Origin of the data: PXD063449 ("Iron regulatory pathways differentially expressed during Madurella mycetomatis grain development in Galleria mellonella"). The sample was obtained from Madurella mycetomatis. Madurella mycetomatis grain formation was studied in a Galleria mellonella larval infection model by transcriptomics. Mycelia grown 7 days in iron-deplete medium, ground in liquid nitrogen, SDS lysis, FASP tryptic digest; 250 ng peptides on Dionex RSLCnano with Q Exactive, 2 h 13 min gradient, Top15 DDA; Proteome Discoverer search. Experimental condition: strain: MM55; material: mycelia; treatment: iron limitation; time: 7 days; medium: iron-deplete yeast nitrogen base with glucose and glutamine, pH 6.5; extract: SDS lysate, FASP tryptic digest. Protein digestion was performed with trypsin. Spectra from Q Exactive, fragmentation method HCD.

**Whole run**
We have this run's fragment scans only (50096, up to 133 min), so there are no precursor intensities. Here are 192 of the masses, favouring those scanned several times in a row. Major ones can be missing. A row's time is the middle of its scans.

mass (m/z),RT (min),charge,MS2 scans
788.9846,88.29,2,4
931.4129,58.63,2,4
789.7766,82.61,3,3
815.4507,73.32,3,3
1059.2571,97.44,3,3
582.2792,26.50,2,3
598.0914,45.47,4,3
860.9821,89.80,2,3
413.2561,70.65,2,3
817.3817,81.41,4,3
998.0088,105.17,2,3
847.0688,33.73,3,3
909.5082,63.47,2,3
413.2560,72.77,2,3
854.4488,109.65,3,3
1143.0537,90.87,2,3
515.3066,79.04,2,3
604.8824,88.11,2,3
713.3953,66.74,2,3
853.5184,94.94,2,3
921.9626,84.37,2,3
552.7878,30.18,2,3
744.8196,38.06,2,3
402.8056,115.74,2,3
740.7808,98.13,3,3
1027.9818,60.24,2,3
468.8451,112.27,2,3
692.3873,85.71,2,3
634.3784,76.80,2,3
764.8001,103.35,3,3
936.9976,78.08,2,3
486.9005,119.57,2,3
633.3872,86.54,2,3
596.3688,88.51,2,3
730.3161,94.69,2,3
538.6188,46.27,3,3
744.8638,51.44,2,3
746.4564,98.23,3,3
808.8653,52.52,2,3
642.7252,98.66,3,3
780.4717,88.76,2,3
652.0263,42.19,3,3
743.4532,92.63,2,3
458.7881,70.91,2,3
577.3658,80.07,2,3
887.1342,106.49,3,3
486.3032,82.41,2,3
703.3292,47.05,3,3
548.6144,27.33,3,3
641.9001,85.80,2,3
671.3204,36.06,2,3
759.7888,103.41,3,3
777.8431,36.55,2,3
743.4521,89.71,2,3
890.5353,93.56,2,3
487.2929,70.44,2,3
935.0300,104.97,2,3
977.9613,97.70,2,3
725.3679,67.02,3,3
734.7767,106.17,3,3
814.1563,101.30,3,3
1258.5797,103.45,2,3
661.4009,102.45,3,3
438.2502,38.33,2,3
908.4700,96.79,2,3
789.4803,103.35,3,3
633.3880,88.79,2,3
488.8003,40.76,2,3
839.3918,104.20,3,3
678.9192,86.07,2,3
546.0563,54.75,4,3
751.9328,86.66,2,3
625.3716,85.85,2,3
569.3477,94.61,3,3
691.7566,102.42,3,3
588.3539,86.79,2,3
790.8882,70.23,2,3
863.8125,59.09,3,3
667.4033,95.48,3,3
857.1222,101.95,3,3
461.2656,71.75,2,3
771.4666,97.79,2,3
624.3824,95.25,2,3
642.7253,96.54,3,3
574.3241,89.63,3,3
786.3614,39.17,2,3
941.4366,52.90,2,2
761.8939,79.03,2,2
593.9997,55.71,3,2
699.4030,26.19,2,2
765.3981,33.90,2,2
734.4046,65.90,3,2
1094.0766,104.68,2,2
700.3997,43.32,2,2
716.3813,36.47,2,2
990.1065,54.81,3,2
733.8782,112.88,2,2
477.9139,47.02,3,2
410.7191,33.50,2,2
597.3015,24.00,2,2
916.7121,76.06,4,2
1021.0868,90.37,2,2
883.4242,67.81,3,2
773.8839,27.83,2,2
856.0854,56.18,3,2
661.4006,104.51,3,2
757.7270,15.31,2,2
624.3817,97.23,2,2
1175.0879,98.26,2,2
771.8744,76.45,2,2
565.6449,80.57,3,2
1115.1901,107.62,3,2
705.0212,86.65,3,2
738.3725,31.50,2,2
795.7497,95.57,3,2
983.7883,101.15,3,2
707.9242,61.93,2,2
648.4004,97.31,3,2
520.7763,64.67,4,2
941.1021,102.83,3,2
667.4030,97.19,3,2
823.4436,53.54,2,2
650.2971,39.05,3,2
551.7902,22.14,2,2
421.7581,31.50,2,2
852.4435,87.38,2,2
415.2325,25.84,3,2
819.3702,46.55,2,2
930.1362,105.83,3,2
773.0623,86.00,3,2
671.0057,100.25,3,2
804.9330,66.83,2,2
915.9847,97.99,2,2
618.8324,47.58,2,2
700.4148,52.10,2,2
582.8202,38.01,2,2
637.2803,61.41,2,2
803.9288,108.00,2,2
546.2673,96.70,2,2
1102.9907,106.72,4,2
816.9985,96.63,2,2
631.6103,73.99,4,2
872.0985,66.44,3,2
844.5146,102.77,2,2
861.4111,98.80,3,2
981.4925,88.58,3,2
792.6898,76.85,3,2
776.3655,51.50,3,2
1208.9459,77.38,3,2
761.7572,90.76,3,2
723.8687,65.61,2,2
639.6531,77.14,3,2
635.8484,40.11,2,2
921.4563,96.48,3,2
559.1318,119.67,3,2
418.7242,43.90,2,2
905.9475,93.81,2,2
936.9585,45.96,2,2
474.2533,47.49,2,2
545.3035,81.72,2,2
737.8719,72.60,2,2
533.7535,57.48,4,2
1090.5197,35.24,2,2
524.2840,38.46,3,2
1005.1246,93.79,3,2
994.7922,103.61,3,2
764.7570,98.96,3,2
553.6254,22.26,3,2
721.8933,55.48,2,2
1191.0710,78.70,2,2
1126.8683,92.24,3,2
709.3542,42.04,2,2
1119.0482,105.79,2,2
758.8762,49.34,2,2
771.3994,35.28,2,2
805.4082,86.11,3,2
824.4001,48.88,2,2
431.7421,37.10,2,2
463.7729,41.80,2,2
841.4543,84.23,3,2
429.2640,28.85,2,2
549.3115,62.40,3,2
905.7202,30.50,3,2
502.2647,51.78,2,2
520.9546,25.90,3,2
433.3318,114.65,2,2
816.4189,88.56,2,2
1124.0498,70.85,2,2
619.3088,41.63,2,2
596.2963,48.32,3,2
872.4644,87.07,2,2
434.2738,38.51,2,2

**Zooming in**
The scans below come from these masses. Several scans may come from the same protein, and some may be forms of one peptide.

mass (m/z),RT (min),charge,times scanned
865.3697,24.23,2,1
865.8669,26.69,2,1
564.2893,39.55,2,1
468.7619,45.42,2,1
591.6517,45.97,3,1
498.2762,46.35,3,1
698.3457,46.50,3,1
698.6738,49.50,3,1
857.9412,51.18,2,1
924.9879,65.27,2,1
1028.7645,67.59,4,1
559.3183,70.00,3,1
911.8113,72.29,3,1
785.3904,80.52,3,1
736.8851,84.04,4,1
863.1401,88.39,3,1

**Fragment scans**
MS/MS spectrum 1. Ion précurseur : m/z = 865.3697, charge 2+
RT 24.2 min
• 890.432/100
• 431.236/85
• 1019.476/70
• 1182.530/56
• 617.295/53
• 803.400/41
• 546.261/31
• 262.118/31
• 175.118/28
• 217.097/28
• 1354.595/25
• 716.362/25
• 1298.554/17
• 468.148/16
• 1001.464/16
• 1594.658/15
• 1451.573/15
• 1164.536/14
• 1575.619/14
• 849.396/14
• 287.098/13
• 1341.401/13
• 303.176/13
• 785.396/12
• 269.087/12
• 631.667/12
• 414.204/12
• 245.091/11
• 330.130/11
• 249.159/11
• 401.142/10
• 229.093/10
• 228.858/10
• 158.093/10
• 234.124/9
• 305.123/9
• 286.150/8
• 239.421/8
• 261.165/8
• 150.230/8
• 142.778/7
Sequence: FNNGDYESSVADQQR - high
Source protein: Alpha-1,4 glucan phosphorylase (MMYC01_204642, A0A175W322)
Peaks accounted for:
175.12 y1 +R
303.18 y2 +Q
431.24 y3 +Q
546.26 y4 +D
617.30 y5 +A
716.36 y6 +V
803.40 y7 +S
890.43 y8 +S
1019.48 y9 +E
1182.53 y10 +Y
1354.60 y12 +GD
262.12 b2 +FN
158.09 y1-NH3
286.15 y2-NH3
414.20 y3-NH3
785.40 y7-H2O
1001.46 y9-H2O
1164.54 y10-H2O
245.09 b2-NH3
234.12 a2
229.09 int NN
287.10 int NGD
401.14 int NNGD

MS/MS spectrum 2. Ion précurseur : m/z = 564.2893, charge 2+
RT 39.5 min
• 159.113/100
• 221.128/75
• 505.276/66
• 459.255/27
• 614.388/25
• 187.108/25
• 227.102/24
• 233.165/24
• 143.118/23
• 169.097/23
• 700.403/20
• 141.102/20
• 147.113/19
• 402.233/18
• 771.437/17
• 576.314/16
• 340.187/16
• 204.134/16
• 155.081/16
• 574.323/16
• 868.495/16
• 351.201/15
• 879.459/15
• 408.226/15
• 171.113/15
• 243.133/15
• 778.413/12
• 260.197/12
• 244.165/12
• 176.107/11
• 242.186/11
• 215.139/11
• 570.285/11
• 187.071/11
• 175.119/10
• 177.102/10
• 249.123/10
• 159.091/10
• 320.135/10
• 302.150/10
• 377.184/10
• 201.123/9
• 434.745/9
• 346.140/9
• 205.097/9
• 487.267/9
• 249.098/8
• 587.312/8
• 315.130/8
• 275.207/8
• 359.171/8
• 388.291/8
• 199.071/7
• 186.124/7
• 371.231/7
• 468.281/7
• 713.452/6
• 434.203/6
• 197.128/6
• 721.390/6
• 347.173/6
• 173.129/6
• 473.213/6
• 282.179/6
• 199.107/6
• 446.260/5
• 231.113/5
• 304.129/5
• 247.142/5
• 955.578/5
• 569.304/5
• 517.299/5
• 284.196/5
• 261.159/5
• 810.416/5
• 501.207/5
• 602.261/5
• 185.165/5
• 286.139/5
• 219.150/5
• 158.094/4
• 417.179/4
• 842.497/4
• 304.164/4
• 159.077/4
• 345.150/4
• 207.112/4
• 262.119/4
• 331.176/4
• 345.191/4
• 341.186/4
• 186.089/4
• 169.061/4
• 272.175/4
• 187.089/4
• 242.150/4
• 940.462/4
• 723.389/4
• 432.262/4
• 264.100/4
Sequence: TFTGFGAGEIK - very high
Source protein: Alpha-1,4 glucan phosphorylase (MMYC01_204642, A0A175W322)
Peaks accounted for:
147.11 y1 +K
260.20 y2 +I
446.26 y4 +GE
517.30 y5 +A
574.32 y6 +G
721.39 y7 +F
778.41 y8 +G
879.46 y9 +T
249.12 b2 +TF
242.19 y2-H2O
371.23 y3-H2O
231.11 b2-H2O
221.13 a2
Likely also present: GLLEVPELKK (2+), giving b2 171.11, y2 275.21, b3 284.20, y3 388.29, y5 614.39, y6 713.45, y7 842.50, y8 955.58

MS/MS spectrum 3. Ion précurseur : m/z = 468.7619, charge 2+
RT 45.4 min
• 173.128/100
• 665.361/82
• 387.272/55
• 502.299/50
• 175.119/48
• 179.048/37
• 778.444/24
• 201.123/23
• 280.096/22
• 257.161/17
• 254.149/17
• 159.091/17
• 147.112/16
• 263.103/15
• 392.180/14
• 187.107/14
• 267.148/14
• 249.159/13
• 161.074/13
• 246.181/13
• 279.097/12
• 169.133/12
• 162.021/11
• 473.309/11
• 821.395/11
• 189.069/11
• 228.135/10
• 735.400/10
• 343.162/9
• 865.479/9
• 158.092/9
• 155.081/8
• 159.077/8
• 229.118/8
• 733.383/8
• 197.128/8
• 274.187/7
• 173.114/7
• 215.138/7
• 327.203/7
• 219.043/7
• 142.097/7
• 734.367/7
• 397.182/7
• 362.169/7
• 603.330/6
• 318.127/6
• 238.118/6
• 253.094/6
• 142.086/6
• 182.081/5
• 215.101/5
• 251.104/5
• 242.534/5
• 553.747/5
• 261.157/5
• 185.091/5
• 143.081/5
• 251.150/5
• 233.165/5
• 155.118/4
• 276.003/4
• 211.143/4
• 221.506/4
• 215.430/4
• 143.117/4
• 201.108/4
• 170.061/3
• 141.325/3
Sequence: ASLYDIVR - very high
Source protein: Alpha-1,4 glucan phosphorylase (MMYC01_204642, A0A175W322)
Peaks accounted for:
175.12 y1 +R
274.19 y2 +V
387.27 y3 +I
502.30 y4 +D
665.36 y5 +Y
778.44 y6 +L
865.48 y7 +S
159.08 b2 +AS
158.09 y1-NH3
257.16 y2-NH3
254.15 b3-H2O
392.18 int LYD

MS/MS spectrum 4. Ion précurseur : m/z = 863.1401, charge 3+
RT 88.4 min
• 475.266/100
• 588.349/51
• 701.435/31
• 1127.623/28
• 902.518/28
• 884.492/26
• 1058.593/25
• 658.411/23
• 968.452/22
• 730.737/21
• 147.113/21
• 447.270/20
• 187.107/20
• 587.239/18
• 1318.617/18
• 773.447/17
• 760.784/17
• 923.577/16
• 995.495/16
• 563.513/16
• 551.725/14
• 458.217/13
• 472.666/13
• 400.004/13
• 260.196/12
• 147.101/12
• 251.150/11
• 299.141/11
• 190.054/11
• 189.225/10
Sequence: [-17.0265]-QIIHLINSVGSVVNNDKDIGDLLK - high
Source protein: Alpha-1,4 glucan phosphorylase (MMYC01_204642, A0A175W322)
Peaks accounted for:
147.11 y1 +K
260.20 y2 +L
658.41 y6
773.45 y7 +D
475.27 b4
588.35 b5 +L
701.44 b6 +I
902.52 b8 +NS
1058.59 b10 +VG
884.49 b8-H2O
1127.62 b11-H2O
447.27 a4
187.11 int SV
251.15 int IH

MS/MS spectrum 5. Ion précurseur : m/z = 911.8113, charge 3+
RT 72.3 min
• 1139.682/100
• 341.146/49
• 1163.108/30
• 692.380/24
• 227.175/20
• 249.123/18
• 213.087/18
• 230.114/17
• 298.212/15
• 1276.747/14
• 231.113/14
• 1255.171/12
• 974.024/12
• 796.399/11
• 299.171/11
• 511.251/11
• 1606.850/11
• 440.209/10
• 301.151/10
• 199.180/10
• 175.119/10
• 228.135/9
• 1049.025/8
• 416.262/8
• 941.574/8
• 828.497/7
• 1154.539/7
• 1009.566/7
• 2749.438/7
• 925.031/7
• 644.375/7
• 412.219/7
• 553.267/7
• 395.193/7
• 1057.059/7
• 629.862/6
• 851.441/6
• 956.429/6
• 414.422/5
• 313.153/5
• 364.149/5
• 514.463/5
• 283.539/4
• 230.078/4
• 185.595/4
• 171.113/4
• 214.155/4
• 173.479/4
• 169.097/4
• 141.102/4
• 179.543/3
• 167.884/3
Sequence: EFPDQVAVQLNDTHPTLAIVELQR - high
Source protein: Alpha-1,4 glucan phosphorylase (MMYC01_204642, A0A175W322)
Peaks accounted for:
175.12 y1 +R
416.26 y3 +LQ
644.38 y5 +VE
828.50 y7 +AI
941.57 y8 +L
1139.68 y10 +PT
1276.75 y11 +H
1606.85 y14 +NDT
974.02 y17++ +VQL
1009.57 y18++ +A
629.86 y11-H2O++
249.12 a2
298.21 int LAI
299.17 int QVA
341.15 int PDQ
511.25 int PDQVA

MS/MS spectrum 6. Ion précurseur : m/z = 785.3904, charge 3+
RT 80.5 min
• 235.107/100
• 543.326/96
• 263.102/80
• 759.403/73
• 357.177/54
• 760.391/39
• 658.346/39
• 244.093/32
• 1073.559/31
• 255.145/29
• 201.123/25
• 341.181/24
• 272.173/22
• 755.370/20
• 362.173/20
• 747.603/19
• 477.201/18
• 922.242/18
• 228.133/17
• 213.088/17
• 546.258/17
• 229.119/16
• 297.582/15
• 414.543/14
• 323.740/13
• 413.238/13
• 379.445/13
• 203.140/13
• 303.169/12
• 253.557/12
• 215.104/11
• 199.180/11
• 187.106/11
Sequence: DFVDIFGPDKFTNVTN[+0.9840]GITPR - high
Source protein: Alpha-1,4 glucan phosphorylase (MMYC01_204642, A0A175W322)
Peaks accounted for:
272.17 y2 +PR
543.33 y5 +GIT
658.35 y6 +N[+0.9840]
759.40 y7 +T
1073.56 y10 +TNV
263.10 b2 +DF
362.17 b3 +V
477.20 b4 +D
255.15 y2-NH3
235.11 a2
201.12 int VT
213.09 int PD
215.10 int VD
229.12 int DI
341.18 int PDK

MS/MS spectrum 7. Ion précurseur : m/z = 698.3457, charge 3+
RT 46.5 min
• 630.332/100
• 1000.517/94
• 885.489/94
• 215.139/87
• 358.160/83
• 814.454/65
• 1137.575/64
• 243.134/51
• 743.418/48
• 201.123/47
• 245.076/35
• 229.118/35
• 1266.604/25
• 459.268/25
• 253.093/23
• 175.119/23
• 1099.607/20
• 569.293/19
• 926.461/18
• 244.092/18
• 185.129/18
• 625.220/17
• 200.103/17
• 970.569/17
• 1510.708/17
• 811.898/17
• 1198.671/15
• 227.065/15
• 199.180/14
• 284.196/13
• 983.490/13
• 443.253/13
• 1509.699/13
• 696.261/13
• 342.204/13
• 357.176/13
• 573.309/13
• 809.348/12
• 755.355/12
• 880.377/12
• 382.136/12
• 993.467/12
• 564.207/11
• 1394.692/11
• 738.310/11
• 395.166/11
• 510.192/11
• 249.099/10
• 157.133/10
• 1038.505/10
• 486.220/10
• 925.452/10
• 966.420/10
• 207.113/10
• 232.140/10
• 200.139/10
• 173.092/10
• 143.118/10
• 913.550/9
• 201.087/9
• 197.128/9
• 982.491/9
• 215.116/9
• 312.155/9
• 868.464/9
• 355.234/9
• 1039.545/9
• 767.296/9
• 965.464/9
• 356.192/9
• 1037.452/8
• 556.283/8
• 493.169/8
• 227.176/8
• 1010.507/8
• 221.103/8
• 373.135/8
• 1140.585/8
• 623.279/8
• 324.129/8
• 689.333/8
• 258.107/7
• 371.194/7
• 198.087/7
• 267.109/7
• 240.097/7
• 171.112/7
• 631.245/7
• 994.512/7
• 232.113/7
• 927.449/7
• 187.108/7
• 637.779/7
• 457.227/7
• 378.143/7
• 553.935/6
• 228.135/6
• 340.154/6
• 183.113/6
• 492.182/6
Sequence: IEDIIDQEHDAALGNGGLGR - very high
Source protein: Alpha-1,4 glucan phosphorylase (MMYC01_204642, A0A175W322)
Peaks accounted for:
175.12 y1 +R
232.14 y2 +G
459.27 y5 +GGL
573.31 y6 +N
630.33 y7 +G
743.42 y8 +L
814.45 y9 +A
885.49 y10 +A
443.25 y10++
1000.52 y11 +D
1137.58 y12 +H
569.29 y12++
1509.70 y15 +DQE
755.36 y15++
811.90 y16++ +I
243.13 b2 +IE
358.16 b3 +D
215.12 y2-NH3
556.28 y6-NH3
868.46 y10-NH3
983.49 y11-NH3
689.33 y14-NH3++
340.15 b3-H2O
215.14 a2
143.12 int LG-CO
157.13 int AL-CO
171.11 int LG
185.13 int AL
199.18 int II-CO
201.12 int DI-CO
227.07 int ED-H2O
227.18 int II
228.14 int GGL
229.12 int DI
240.10 int QE-H2O
244.09 int DQ
245.08 int ED
249.10 int EH-H2O
253.09 int HD
258.11 int QE
267.11 int EH
324.13 int HDA
342.20 int DII
356.19 int ALGN
357.18 int IDQ
371.19 int DAAL
373.14 int DQE
382.14 int EHD
395.17 int QEH
457.23 int DIID
486.22 int IDQE
510.19 int DQEH
1510.71 y15 isotope

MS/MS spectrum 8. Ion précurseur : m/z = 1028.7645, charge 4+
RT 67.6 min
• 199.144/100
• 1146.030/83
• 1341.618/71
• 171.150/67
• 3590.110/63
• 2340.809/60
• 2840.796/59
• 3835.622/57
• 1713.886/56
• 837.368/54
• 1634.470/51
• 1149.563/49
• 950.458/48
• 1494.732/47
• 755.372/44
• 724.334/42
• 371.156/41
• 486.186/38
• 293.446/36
Sequence: VVFIEDYNVSKAEIIVPASDISEHISTAGTEASGTSNMK picked at isotope +2 - low
Source protein: Alpha-1,4 glucan phosphorylase (MMYC01_204642, A0A175W322), if the peptide is right
Peaks accounted for:
724.33 y7
1341.62 y14
1146.03 y23++
199.14 b2 +VV
1494.73 b13
1149.56 b10-NH3
171.15 a2
371.16 int PASD

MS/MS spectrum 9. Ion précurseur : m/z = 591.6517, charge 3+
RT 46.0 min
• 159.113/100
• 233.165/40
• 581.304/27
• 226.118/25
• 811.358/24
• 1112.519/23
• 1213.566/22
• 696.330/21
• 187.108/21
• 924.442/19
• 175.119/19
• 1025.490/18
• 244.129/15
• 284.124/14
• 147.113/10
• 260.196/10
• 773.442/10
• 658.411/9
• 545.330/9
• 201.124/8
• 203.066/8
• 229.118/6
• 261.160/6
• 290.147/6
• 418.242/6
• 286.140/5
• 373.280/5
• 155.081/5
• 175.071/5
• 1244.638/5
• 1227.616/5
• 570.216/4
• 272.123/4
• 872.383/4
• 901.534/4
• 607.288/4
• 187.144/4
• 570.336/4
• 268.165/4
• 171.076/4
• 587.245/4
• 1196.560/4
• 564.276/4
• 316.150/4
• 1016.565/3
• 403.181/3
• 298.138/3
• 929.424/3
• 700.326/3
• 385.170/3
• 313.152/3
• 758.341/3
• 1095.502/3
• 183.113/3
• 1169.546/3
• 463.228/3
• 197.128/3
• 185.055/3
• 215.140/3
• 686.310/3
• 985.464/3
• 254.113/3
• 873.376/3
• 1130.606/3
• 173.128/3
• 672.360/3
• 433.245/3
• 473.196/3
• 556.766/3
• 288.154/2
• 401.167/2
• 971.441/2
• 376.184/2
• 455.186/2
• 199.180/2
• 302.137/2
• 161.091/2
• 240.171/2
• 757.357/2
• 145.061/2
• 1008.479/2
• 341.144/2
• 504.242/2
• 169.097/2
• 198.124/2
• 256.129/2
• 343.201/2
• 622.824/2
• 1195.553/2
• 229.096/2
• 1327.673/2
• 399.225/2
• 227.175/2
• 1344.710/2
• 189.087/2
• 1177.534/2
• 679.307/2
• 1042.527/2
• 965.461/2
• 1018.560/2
Against scan 4, the neutral mass is about 814.47 Da lighter. Shared peaks include scan 4's y1, y2, y6 and y7. Moved by the same mass: scan 4's b10 to 244.13 (b3 here).
Sequence: SVGSVVNNDKDIGDLLK - very high
Source protein: Alpha-1,4 glucan phosphorylase (MMYC01_204642, A0A175W322)
Peaks accounted for:
147.11 y1 +K
260.20 y2 +L
373.28 y3 +L
187.14 y3++
545.33 y5 +GD
658.41 y6 +I
773.44 y7 +D
901.53 y8 +K
1016.57 y9 +D
1130.61 y10 +N
1244.64 y11 +N
622.82 y11++
672.36 y12++ +V
187.11 b2 +SV
244.13 b3 +G
1227.62 y11-NH3
169.10 b2-H2O
226.12 b3-H2O
313.15 b4-H2O
159.11 a2
286.14 int DIG
399.23 int IGDL
401.17 int DIGD
473.20 int NDKD

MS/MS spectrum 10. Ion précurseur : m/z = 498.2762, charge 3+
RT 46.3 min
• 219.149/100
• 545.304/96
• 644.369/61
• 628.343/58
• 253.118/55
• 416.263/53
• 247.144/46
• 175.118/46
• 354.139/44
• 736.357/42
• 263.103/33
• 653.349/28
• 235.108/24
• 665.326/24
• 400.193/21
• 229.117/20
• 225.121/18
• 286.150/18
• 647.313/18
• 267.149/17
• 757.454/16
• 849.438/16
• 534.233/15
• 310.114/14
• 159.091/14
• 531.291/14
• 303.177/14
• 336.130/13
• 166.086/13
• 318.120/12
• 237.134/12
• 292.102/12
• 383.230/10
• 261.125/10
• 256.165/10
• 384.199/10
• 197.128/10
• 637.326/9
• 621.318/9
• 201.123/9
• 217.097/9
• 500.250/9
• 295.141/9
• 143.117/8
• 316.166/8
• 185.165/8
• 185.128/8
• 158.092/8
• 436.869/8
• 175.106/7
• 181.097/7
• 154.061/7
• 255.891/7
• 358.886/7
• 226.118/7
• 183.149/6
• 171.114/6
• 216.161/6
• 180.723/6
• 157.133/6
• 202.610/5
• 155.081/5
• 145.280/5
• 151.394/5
Compared with scan 5, the neutral mass is about 1240.61 Da lighter. Recurring here: that scan's y1, y3 and y5.
Sequence: DTHPTLAIVELQR - very high
Source protein: Alpha-1,4 glucan phosphorylase (MMYC01_204642, A0A175W322)
Peaks accounted for:
175.12 y1 +R
303.18 y2 +Q
416.26 y3 +L
545.30 y4 +E
644.37 y5 +V
757.45 y6 +I
354.14 b3 +DTH
665.33 b6 +PTL
736.36 b7 +A
849.44 b8 +I
158.09 y1-NH3
286.15 y2-NH3
336.13 b3-H2O
217.10 b4-H2O++
534.23 b5-H2O
647.31 b6-H2O
637.33 a6
157.13 int LA-CO
185.13 int LA
201.12 int VE-CO
229.12 int VE
383.23 int PTLA

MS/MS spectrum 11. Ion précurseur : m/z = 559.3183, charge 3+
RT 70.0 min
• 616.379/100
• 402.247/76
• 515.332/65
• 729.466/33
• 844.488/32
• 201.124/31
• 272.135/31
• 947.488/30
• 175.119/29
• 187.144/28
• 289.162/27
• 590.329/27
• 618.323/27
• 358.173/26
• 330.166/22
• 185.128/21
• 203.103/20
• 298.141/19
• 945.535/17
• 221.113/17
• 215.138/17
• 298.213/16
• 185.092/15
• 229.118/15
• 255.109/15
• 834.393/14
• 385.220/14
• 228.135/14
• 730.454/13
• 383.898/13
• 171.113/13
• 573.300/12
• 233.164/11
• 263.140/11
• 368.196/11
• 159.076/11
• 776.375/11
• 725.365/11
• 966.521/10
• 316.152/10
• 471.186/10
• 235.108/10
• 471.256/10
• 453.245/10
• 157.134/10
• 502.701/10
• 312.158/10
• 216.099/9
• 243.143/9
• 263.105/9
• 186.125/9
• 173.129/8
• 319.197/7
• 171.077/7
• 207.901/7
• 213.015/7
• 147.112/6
Sequence: IGGKDFLTDLTLLNR - very high
Source protein: Alpha-1,4 glucan phosphorylase (MMYC01_204642, A0A175W322)
Peaks accounted for:
175.12 y1 +R
289.16 y2 +N
402.25 y3 +L
515.33 y4 +L
616.38 y5 +T
729.47 y6 +L
844.49 y7 +D
945.54 y8 +T
171.11 b2 +IG
228.14 b3 +G
471.26 b5 +KD
618.32 b6 +F
947.49 b9 +LTD
272.14 y2-NH3
385.22 y3-NH3
453.25 b5-H2O
590.33 a6
186.13 int GK
187.14 int LT-CO
201.12 int DL-CO
215.14 int LT
229.12 int DL
235.11 int DF-CO
243.14 int GGK
263.11 int DF
312.16 int LTD-H2O
330.17 int LTD
358.17 int GGKD

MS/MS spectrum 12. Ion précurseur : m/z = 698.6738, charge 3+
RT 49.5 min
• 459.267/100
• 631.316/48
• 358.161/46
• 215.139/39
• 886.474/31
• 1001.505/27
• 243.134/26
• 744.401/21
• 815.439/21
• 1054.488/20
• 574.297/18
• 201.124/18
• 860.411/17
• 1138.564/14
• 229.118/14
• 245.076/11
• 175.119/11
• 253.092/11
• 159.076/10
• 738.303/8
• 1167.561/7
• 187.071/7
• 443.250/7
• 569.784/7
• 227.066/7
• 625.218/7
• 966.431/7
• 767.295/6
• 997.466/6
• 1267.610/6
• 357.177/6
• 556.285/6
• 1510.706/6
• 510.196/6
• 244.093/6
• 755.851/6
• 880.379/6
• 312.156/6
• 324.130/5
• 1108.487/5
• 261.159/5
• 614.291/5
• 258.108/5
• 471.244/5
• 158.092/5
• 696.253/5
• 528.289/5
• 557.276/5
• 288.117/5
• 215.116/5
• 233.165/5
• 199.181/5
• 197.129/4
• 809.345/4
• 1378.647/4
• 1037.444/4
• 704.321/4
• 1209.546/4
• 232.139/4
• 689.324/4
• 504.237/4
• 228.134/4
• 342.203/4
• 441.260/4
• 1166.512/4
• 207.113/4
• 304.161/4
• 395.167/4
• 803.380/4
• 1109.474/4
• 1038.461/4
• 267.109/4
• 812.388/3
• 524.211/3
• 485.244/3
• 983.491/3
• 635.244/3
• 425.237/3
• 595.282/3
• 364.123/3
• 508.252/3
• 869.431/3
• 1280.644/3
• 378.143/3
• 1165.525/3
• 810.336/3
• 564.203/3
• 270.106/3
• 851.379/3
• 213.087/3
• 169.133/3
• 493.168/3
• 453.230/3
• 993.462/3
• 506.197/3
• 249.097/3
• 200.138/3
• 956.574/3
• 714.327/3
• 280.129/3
Relative to scan 7, the neutral mass is about 0.98 Da heavier. Shared peaks include that scan's b2, b3, y1, y2 and y5. Shifted by that mass: scan 7's y6 to 574.30, y7 to 631.32, y8 to 744.40, y9 to 815.44, y10 to 886.47.
Sequence: IEDIIDQEHDAALGN[+0.9840]GGLGR - very high
Source protein: Alpha-1,4 glucan phosphorylase (MMYC01_204642, A0A175W322)
Peaks accounted for:
175.12 y1 +R
232.14 y2 +G
459.27 y5 +GGL
574.30 y6 +N[+0.9840]
631.32 y7 +G
744.40 y8 +L
815.44 y9 +A
886.47 y10 +A
1001.51 y11 +D
1138.56 y12 +H
569.78 y12++
1267.61 y13 +E
1510.71 y15 +DQ
755.85 y15++
812.39 y16++ +I
243.13 b2 +IE
358.16 b3 +D
471.24 b4 +I
158.09 y1-NH3
215.12 y2-NH3
557.28 y6-NH3
614.29 y7-NH3
983.49 y11-H2O
1378.65 y14-NH3
689.32 y14-H2O++
803.38 y16-H2O++
860.41 y17-NH3++
453.23 b4-H2O
215.14 a2
443.25 a4
159.08 int DA-CO
187.07 int DA
201.12 int DI-CO
227.07 int ED-H2O
228.13 int GGL
229.12 int DI
244.09 int DQ
245.08 int ED
249.10 int EH-H2O
253.09 int HD
258.11 int QE
267.11 int EH
324.13 int HDA
342.20 int DII
357.18 int IDQ
395.17 int QEH
510.20 int DQEH

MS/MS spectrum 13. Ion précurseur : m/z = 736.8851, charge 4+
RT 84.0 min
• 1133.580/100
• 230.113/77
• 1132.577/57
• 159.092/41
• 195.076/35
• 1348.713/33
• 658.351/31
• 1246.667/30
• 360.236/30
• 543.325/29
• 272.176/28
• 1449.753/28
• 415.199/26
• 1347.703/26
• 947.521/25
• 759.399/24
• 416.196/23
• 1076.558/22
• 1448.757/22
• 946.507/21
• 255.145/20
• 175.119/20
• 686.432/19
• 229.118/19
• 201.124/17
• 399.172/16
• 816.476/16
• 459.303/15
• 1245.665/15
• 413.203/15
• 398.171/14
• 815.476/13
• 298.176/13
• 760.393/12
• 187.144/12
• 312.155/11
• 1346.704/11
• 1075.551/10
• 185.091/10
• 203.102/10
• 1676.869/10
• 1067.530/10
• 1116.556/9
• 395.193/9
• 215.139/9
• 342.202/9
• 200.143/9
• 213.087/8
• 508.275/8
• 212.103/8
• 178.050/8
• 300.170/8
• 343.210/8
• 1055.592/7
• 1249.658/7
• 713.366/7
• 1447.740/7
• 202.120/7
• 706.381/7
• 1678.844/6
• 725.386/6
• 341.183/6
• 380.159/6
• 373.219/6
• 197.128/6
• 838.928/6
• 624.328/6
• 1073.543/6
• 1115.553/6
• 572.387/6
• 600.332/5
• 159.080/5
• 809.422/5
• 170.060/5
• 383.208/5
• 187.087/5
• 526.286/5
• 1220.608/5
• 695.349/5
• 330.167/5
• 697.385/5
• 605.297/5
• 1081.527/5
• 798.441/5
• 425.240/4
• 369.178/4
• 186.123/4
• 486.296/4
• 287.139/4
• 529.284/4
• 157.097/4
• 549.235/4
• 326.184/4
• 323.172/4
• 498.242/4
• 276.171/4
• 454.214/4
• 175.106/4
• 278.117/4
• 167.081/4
Against scan 6, this peptide measures about 590.36 Da heavier. Recurring here: that scan's y2, y5, y6, y7 and y10.
Sequence: TTIFKDFVDIFGPDKFTNVTN[+0.9840]GITPR - very high
Source protein: Alpha-1,4 glucan phosphorylase (MMYC01_204642, A0A175W322)
Peaks accounted for:
175.12 y1 +R
272.18 y2 +P
373.22 y3 +T
486.30 y4 +I
543.33 y5 +G
658.35 y6 +N[+0.9840]
759.40 y7 +T
1073.54 y10 +TNV
1220.61 y11 +F
1348.71 y12 +K
809.42 y15++ +GPD
203.10 b2 +TT
706.38 b6
1067.53 b9 +FVD
255.15 y2-NH3
185.09 b2-H2O
298.18 b3-H2O
175.11 a2

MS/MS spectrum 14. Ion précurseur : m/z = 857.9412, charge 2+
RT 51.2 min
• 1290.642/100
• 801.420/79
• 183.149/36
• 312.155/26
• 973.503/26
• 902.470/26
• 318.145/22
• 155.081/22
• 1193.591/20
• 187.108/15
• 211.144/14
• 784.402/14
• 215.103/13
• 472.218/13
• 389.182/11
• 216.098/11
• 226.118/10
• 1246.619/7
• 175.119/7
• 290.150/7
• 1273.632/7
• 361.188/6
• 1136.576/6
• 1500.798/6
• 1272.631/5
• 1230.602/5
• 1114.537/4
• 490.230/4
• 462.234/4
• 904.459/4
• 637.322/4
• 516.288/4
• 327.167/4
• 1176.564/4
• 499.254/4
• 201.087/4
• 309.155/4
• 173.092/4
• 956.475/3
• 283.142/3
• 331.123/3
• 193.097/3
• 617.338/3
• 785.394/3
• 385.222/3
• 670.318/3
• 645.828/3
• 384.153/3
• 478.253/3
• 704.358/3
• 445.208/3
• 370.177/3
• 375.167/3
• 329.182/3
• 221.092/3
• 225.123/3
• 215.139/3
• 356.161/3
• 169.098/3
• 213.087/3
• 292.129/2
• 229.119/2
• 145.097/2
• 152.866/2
Sequence: DVPIPGYATPSTNNLR - very high
Source protein: Alpha-1,4 glucan phosphorylase (MMYC01_204642, A0A175W322)
Peaks accounted for:
175.12 y1 +R
516.29 y4 +NNL
617.34 y5 +T
801.42 y7 +PS
902.47 y8 +T
973.50 y9 +A
1136.58 y10 +Y
1193.59 y11 +G
1290.64 y12 +P
645.83 y12++
215.10 b2 +DV
312.16 b3 +P
385.22 y3-NH3
784.40 y7-NH3
956.48 y9-NH3
478.25 y9-H2O++
1176.56 y11-NH3
1272.63 y12-H2O
187.11 a2
145.10 int AT-CO
155.08 int PG
173.09 int AT
183.15 int PI-CO
193.10 int GY-CO
211.14 int PI
216.10 int TN
221.09 int GY
292.13 int GYA
318.15 int PGY
389.18 int PGYA
490.23 int PGYAT
1273.63 y12-H2O isotope

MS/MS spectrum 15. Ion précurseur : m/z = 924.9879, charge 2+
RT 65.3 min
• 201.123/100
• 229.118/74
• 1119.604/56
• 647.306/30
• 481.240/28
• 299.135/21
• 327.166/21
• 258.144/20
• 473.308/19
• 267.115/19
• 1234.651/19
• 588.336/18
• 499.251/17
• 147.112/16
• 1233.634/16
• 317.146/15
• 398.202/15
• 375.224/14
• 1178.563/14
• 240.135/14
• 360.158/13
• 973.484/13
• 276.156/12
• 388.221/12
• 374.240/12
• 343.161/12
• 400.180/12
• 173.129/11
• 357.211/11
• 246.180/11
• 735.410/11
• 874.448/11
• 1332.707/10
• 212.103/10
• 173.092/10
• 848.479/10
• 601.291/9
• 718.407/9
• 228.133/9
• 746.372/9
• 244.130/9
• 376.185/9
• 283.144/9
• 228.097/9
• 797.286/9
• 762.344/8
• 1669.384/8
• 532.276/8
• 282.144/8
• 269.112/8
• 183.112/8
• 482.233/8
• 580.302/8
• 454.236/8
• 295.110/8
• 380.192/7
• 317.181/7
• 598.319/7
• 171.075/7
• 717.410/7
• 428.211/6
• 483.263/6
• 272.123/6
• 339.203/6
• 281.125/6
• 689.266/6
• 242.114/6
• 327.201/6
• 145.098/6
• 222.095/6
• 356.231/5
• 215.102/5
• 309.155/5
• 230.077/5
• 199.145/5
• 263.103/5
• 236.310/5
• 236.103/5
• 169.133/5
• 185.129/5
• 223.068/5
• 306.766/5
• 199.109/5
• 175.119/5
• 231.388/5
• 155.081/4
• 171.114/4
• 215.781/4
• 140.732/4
Sequence: ATSGVTVNPSSLFDVQVK - very high
Source protein: Alpha-1,4 glucan phosphorylase (MMYC01_204642, A0A175W322)
Peaks accounted for:
147.11 y1 +K
246.18 y2 +V
374.24 y3 +Q
473.31 y4 +V
588.34 y5 +D
735.41 y6 +F
848.48 y7 +L
1119.60 y10 +PSS
1233.63 y11 +N
1332.71 y12 +V
173.09 b2 +AT
317.15 b4 +SG
356.23 y3-H2O
357.21 y3-NH3
155.08 b2-H2O
242.11 b3-H2O
299.14 b4-H2O
398.20 b5-H2O
499.25 b6-H2O
598.32 b7-H2O
145.10 a2
240.14 int GVT-H2O
244.13 int SGV
258.14 int GVT
272.12 int PSS
327.20 int VQV
343.16 int DVQ
376.19 int LFD
532.28 int PSSLF
647.31 int PSSLFD

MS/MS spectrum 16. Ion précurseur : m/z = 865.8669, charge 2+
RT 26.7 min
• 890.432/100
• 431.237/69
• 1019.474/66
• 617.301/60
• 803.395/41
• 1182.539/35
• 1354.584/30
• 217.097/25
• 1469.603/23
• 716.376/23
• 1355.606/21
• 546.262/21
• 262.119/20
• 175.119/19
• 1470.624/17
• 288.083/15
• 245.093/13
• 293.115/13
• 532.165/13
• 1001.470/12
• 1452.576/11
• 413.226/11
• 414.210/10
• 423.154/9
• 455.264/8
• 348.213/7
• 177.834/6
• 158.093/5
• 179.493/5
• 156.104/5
Compared with scan 1, this peptide measures about 0.99 Da heavier. Recurring here: scan 1's y4, y5, y6, y7, y8, y9, y10 and y12.
Sequence: FNN[+0.9840]GDYESSVADQQR - high
Source protein: Alpha-1,4 glucan phosphorylase (MMYC01_204642, A0A175W322)
Peaks accounted for:
175.12 y1 +R
431.24 y3 +QQ
546.26 y4 +D
617.30 y5 +A
716.38 y6 +V
803.40 y7 +S
890.43 y8 +S
1019.47 y9 +E
1182.54 y10 +Y
1354.58 y12 +GD
1469.60 y13 +N[+0.9840]
262.12 b2 +FN
158.09 y1-NH3
413.23 y3-H2O
414.21 y3-NH3
1001.47 y9-H2O
1452.58 y13-NH3
245.09 b2-NH3
532.17 b5-NH3
288.08 int N[+0.9840]GD
293.12 int YE

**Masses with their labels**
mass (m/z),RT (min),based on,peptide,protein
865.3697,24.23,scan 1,FNNGDYESSVADQQR,"Alpha-1,4 glucan phosphorylase (A0A175W322)"
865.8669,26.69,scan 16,FNN[+0.9840]GDYESSVADQQR,"Alpha-1,4 glucan phosphorylase (A0A175W322)"
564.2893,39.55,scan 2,TFTGFGAGEIK,"Alpha-1,4 glucan phosphorylase (A0A175W322)"
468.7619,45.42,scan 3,ASLYDIVR,"Alpha-1,4 glucan phosphorylase (A0A175W322)"
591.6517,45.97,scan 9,SVGSVVNNDKDIGDLLK,"Alpha-1,4 glucan phosphorylase (A0A175W322)"
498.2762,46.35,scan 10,DTHPTLAIVELQR,"Alpha-1,4 glucan phosphorylase (A0A175W322)"
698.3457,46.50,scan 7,IEDIIDQEHDAALGNGGLGR,"Alpha-1,4 glucan phosphorylase (A0A175W322)"
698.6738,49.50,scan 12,IEDIIDQEHDAALGN[+0.9840]GGLGR,"Alpha-1,4 glucan phosphorylase (A0A175W322)"
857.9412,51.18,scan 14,DVPIPGYATPSTNNLR,"Alpha-1,4 glucan phosphorylase (A0A175W322)"
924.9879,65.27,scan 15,ATSGVTVNPSSLFDVQVK,"Alpha-1,4 glucan phosphorylase (A0A175W322)"
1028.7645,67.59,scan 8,VVFIEDYNVSKAEIIVPASDISEHISTAGTEASGTSNMK picked at isotope +2 (uncertain),"Alpha-1,4 glucan phosphorylase (A0A175W322), if the peptide is right"
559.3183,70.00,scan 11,IGGKDFLTDLTLLNR,"Alpha-1,4 glucan phosphorylase (A0A175W322)"
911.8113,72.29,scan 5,EFPDQVAVQLNDTHPTLAIVELQR,"Alpha-1,4 glucan phosphorylase (A0A175W322)"
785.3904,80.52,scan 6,DFVDIFGPDKFTNVTN[+0.9840]GITPR,"Alpha-1,4 glucan phosphorylase (A0A175W322)"
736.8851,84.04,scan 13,TTIFKDFVDIFGPDKFTNVTN[+0.9840]GITPR,"Alpha-1,4 glucan phosphorylase (A0A175W322)"
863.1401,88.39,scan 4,[-17.0265]-QIIHLINSVGSVVNNDKDIGDLLK,"Alpha-1,4 glucan phosphorylase (A0A175W322)"

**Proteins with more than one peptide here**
- Scans 1, 2, 3, 4, 5, 6, 7, 9, 10, 11, 12, 13, 14, 15 and 16: 13 peptides of Alpha-1,4 glucan phosphorylase (MMYC01_204642, A0A175W322). These scans cover residues 39-49, 169-188, 281-296, 312-326, 357-364, 375-398, 512-537, 555-569, 600-617 and 670-693 of its 890 residues. Scan 8 may belong here too.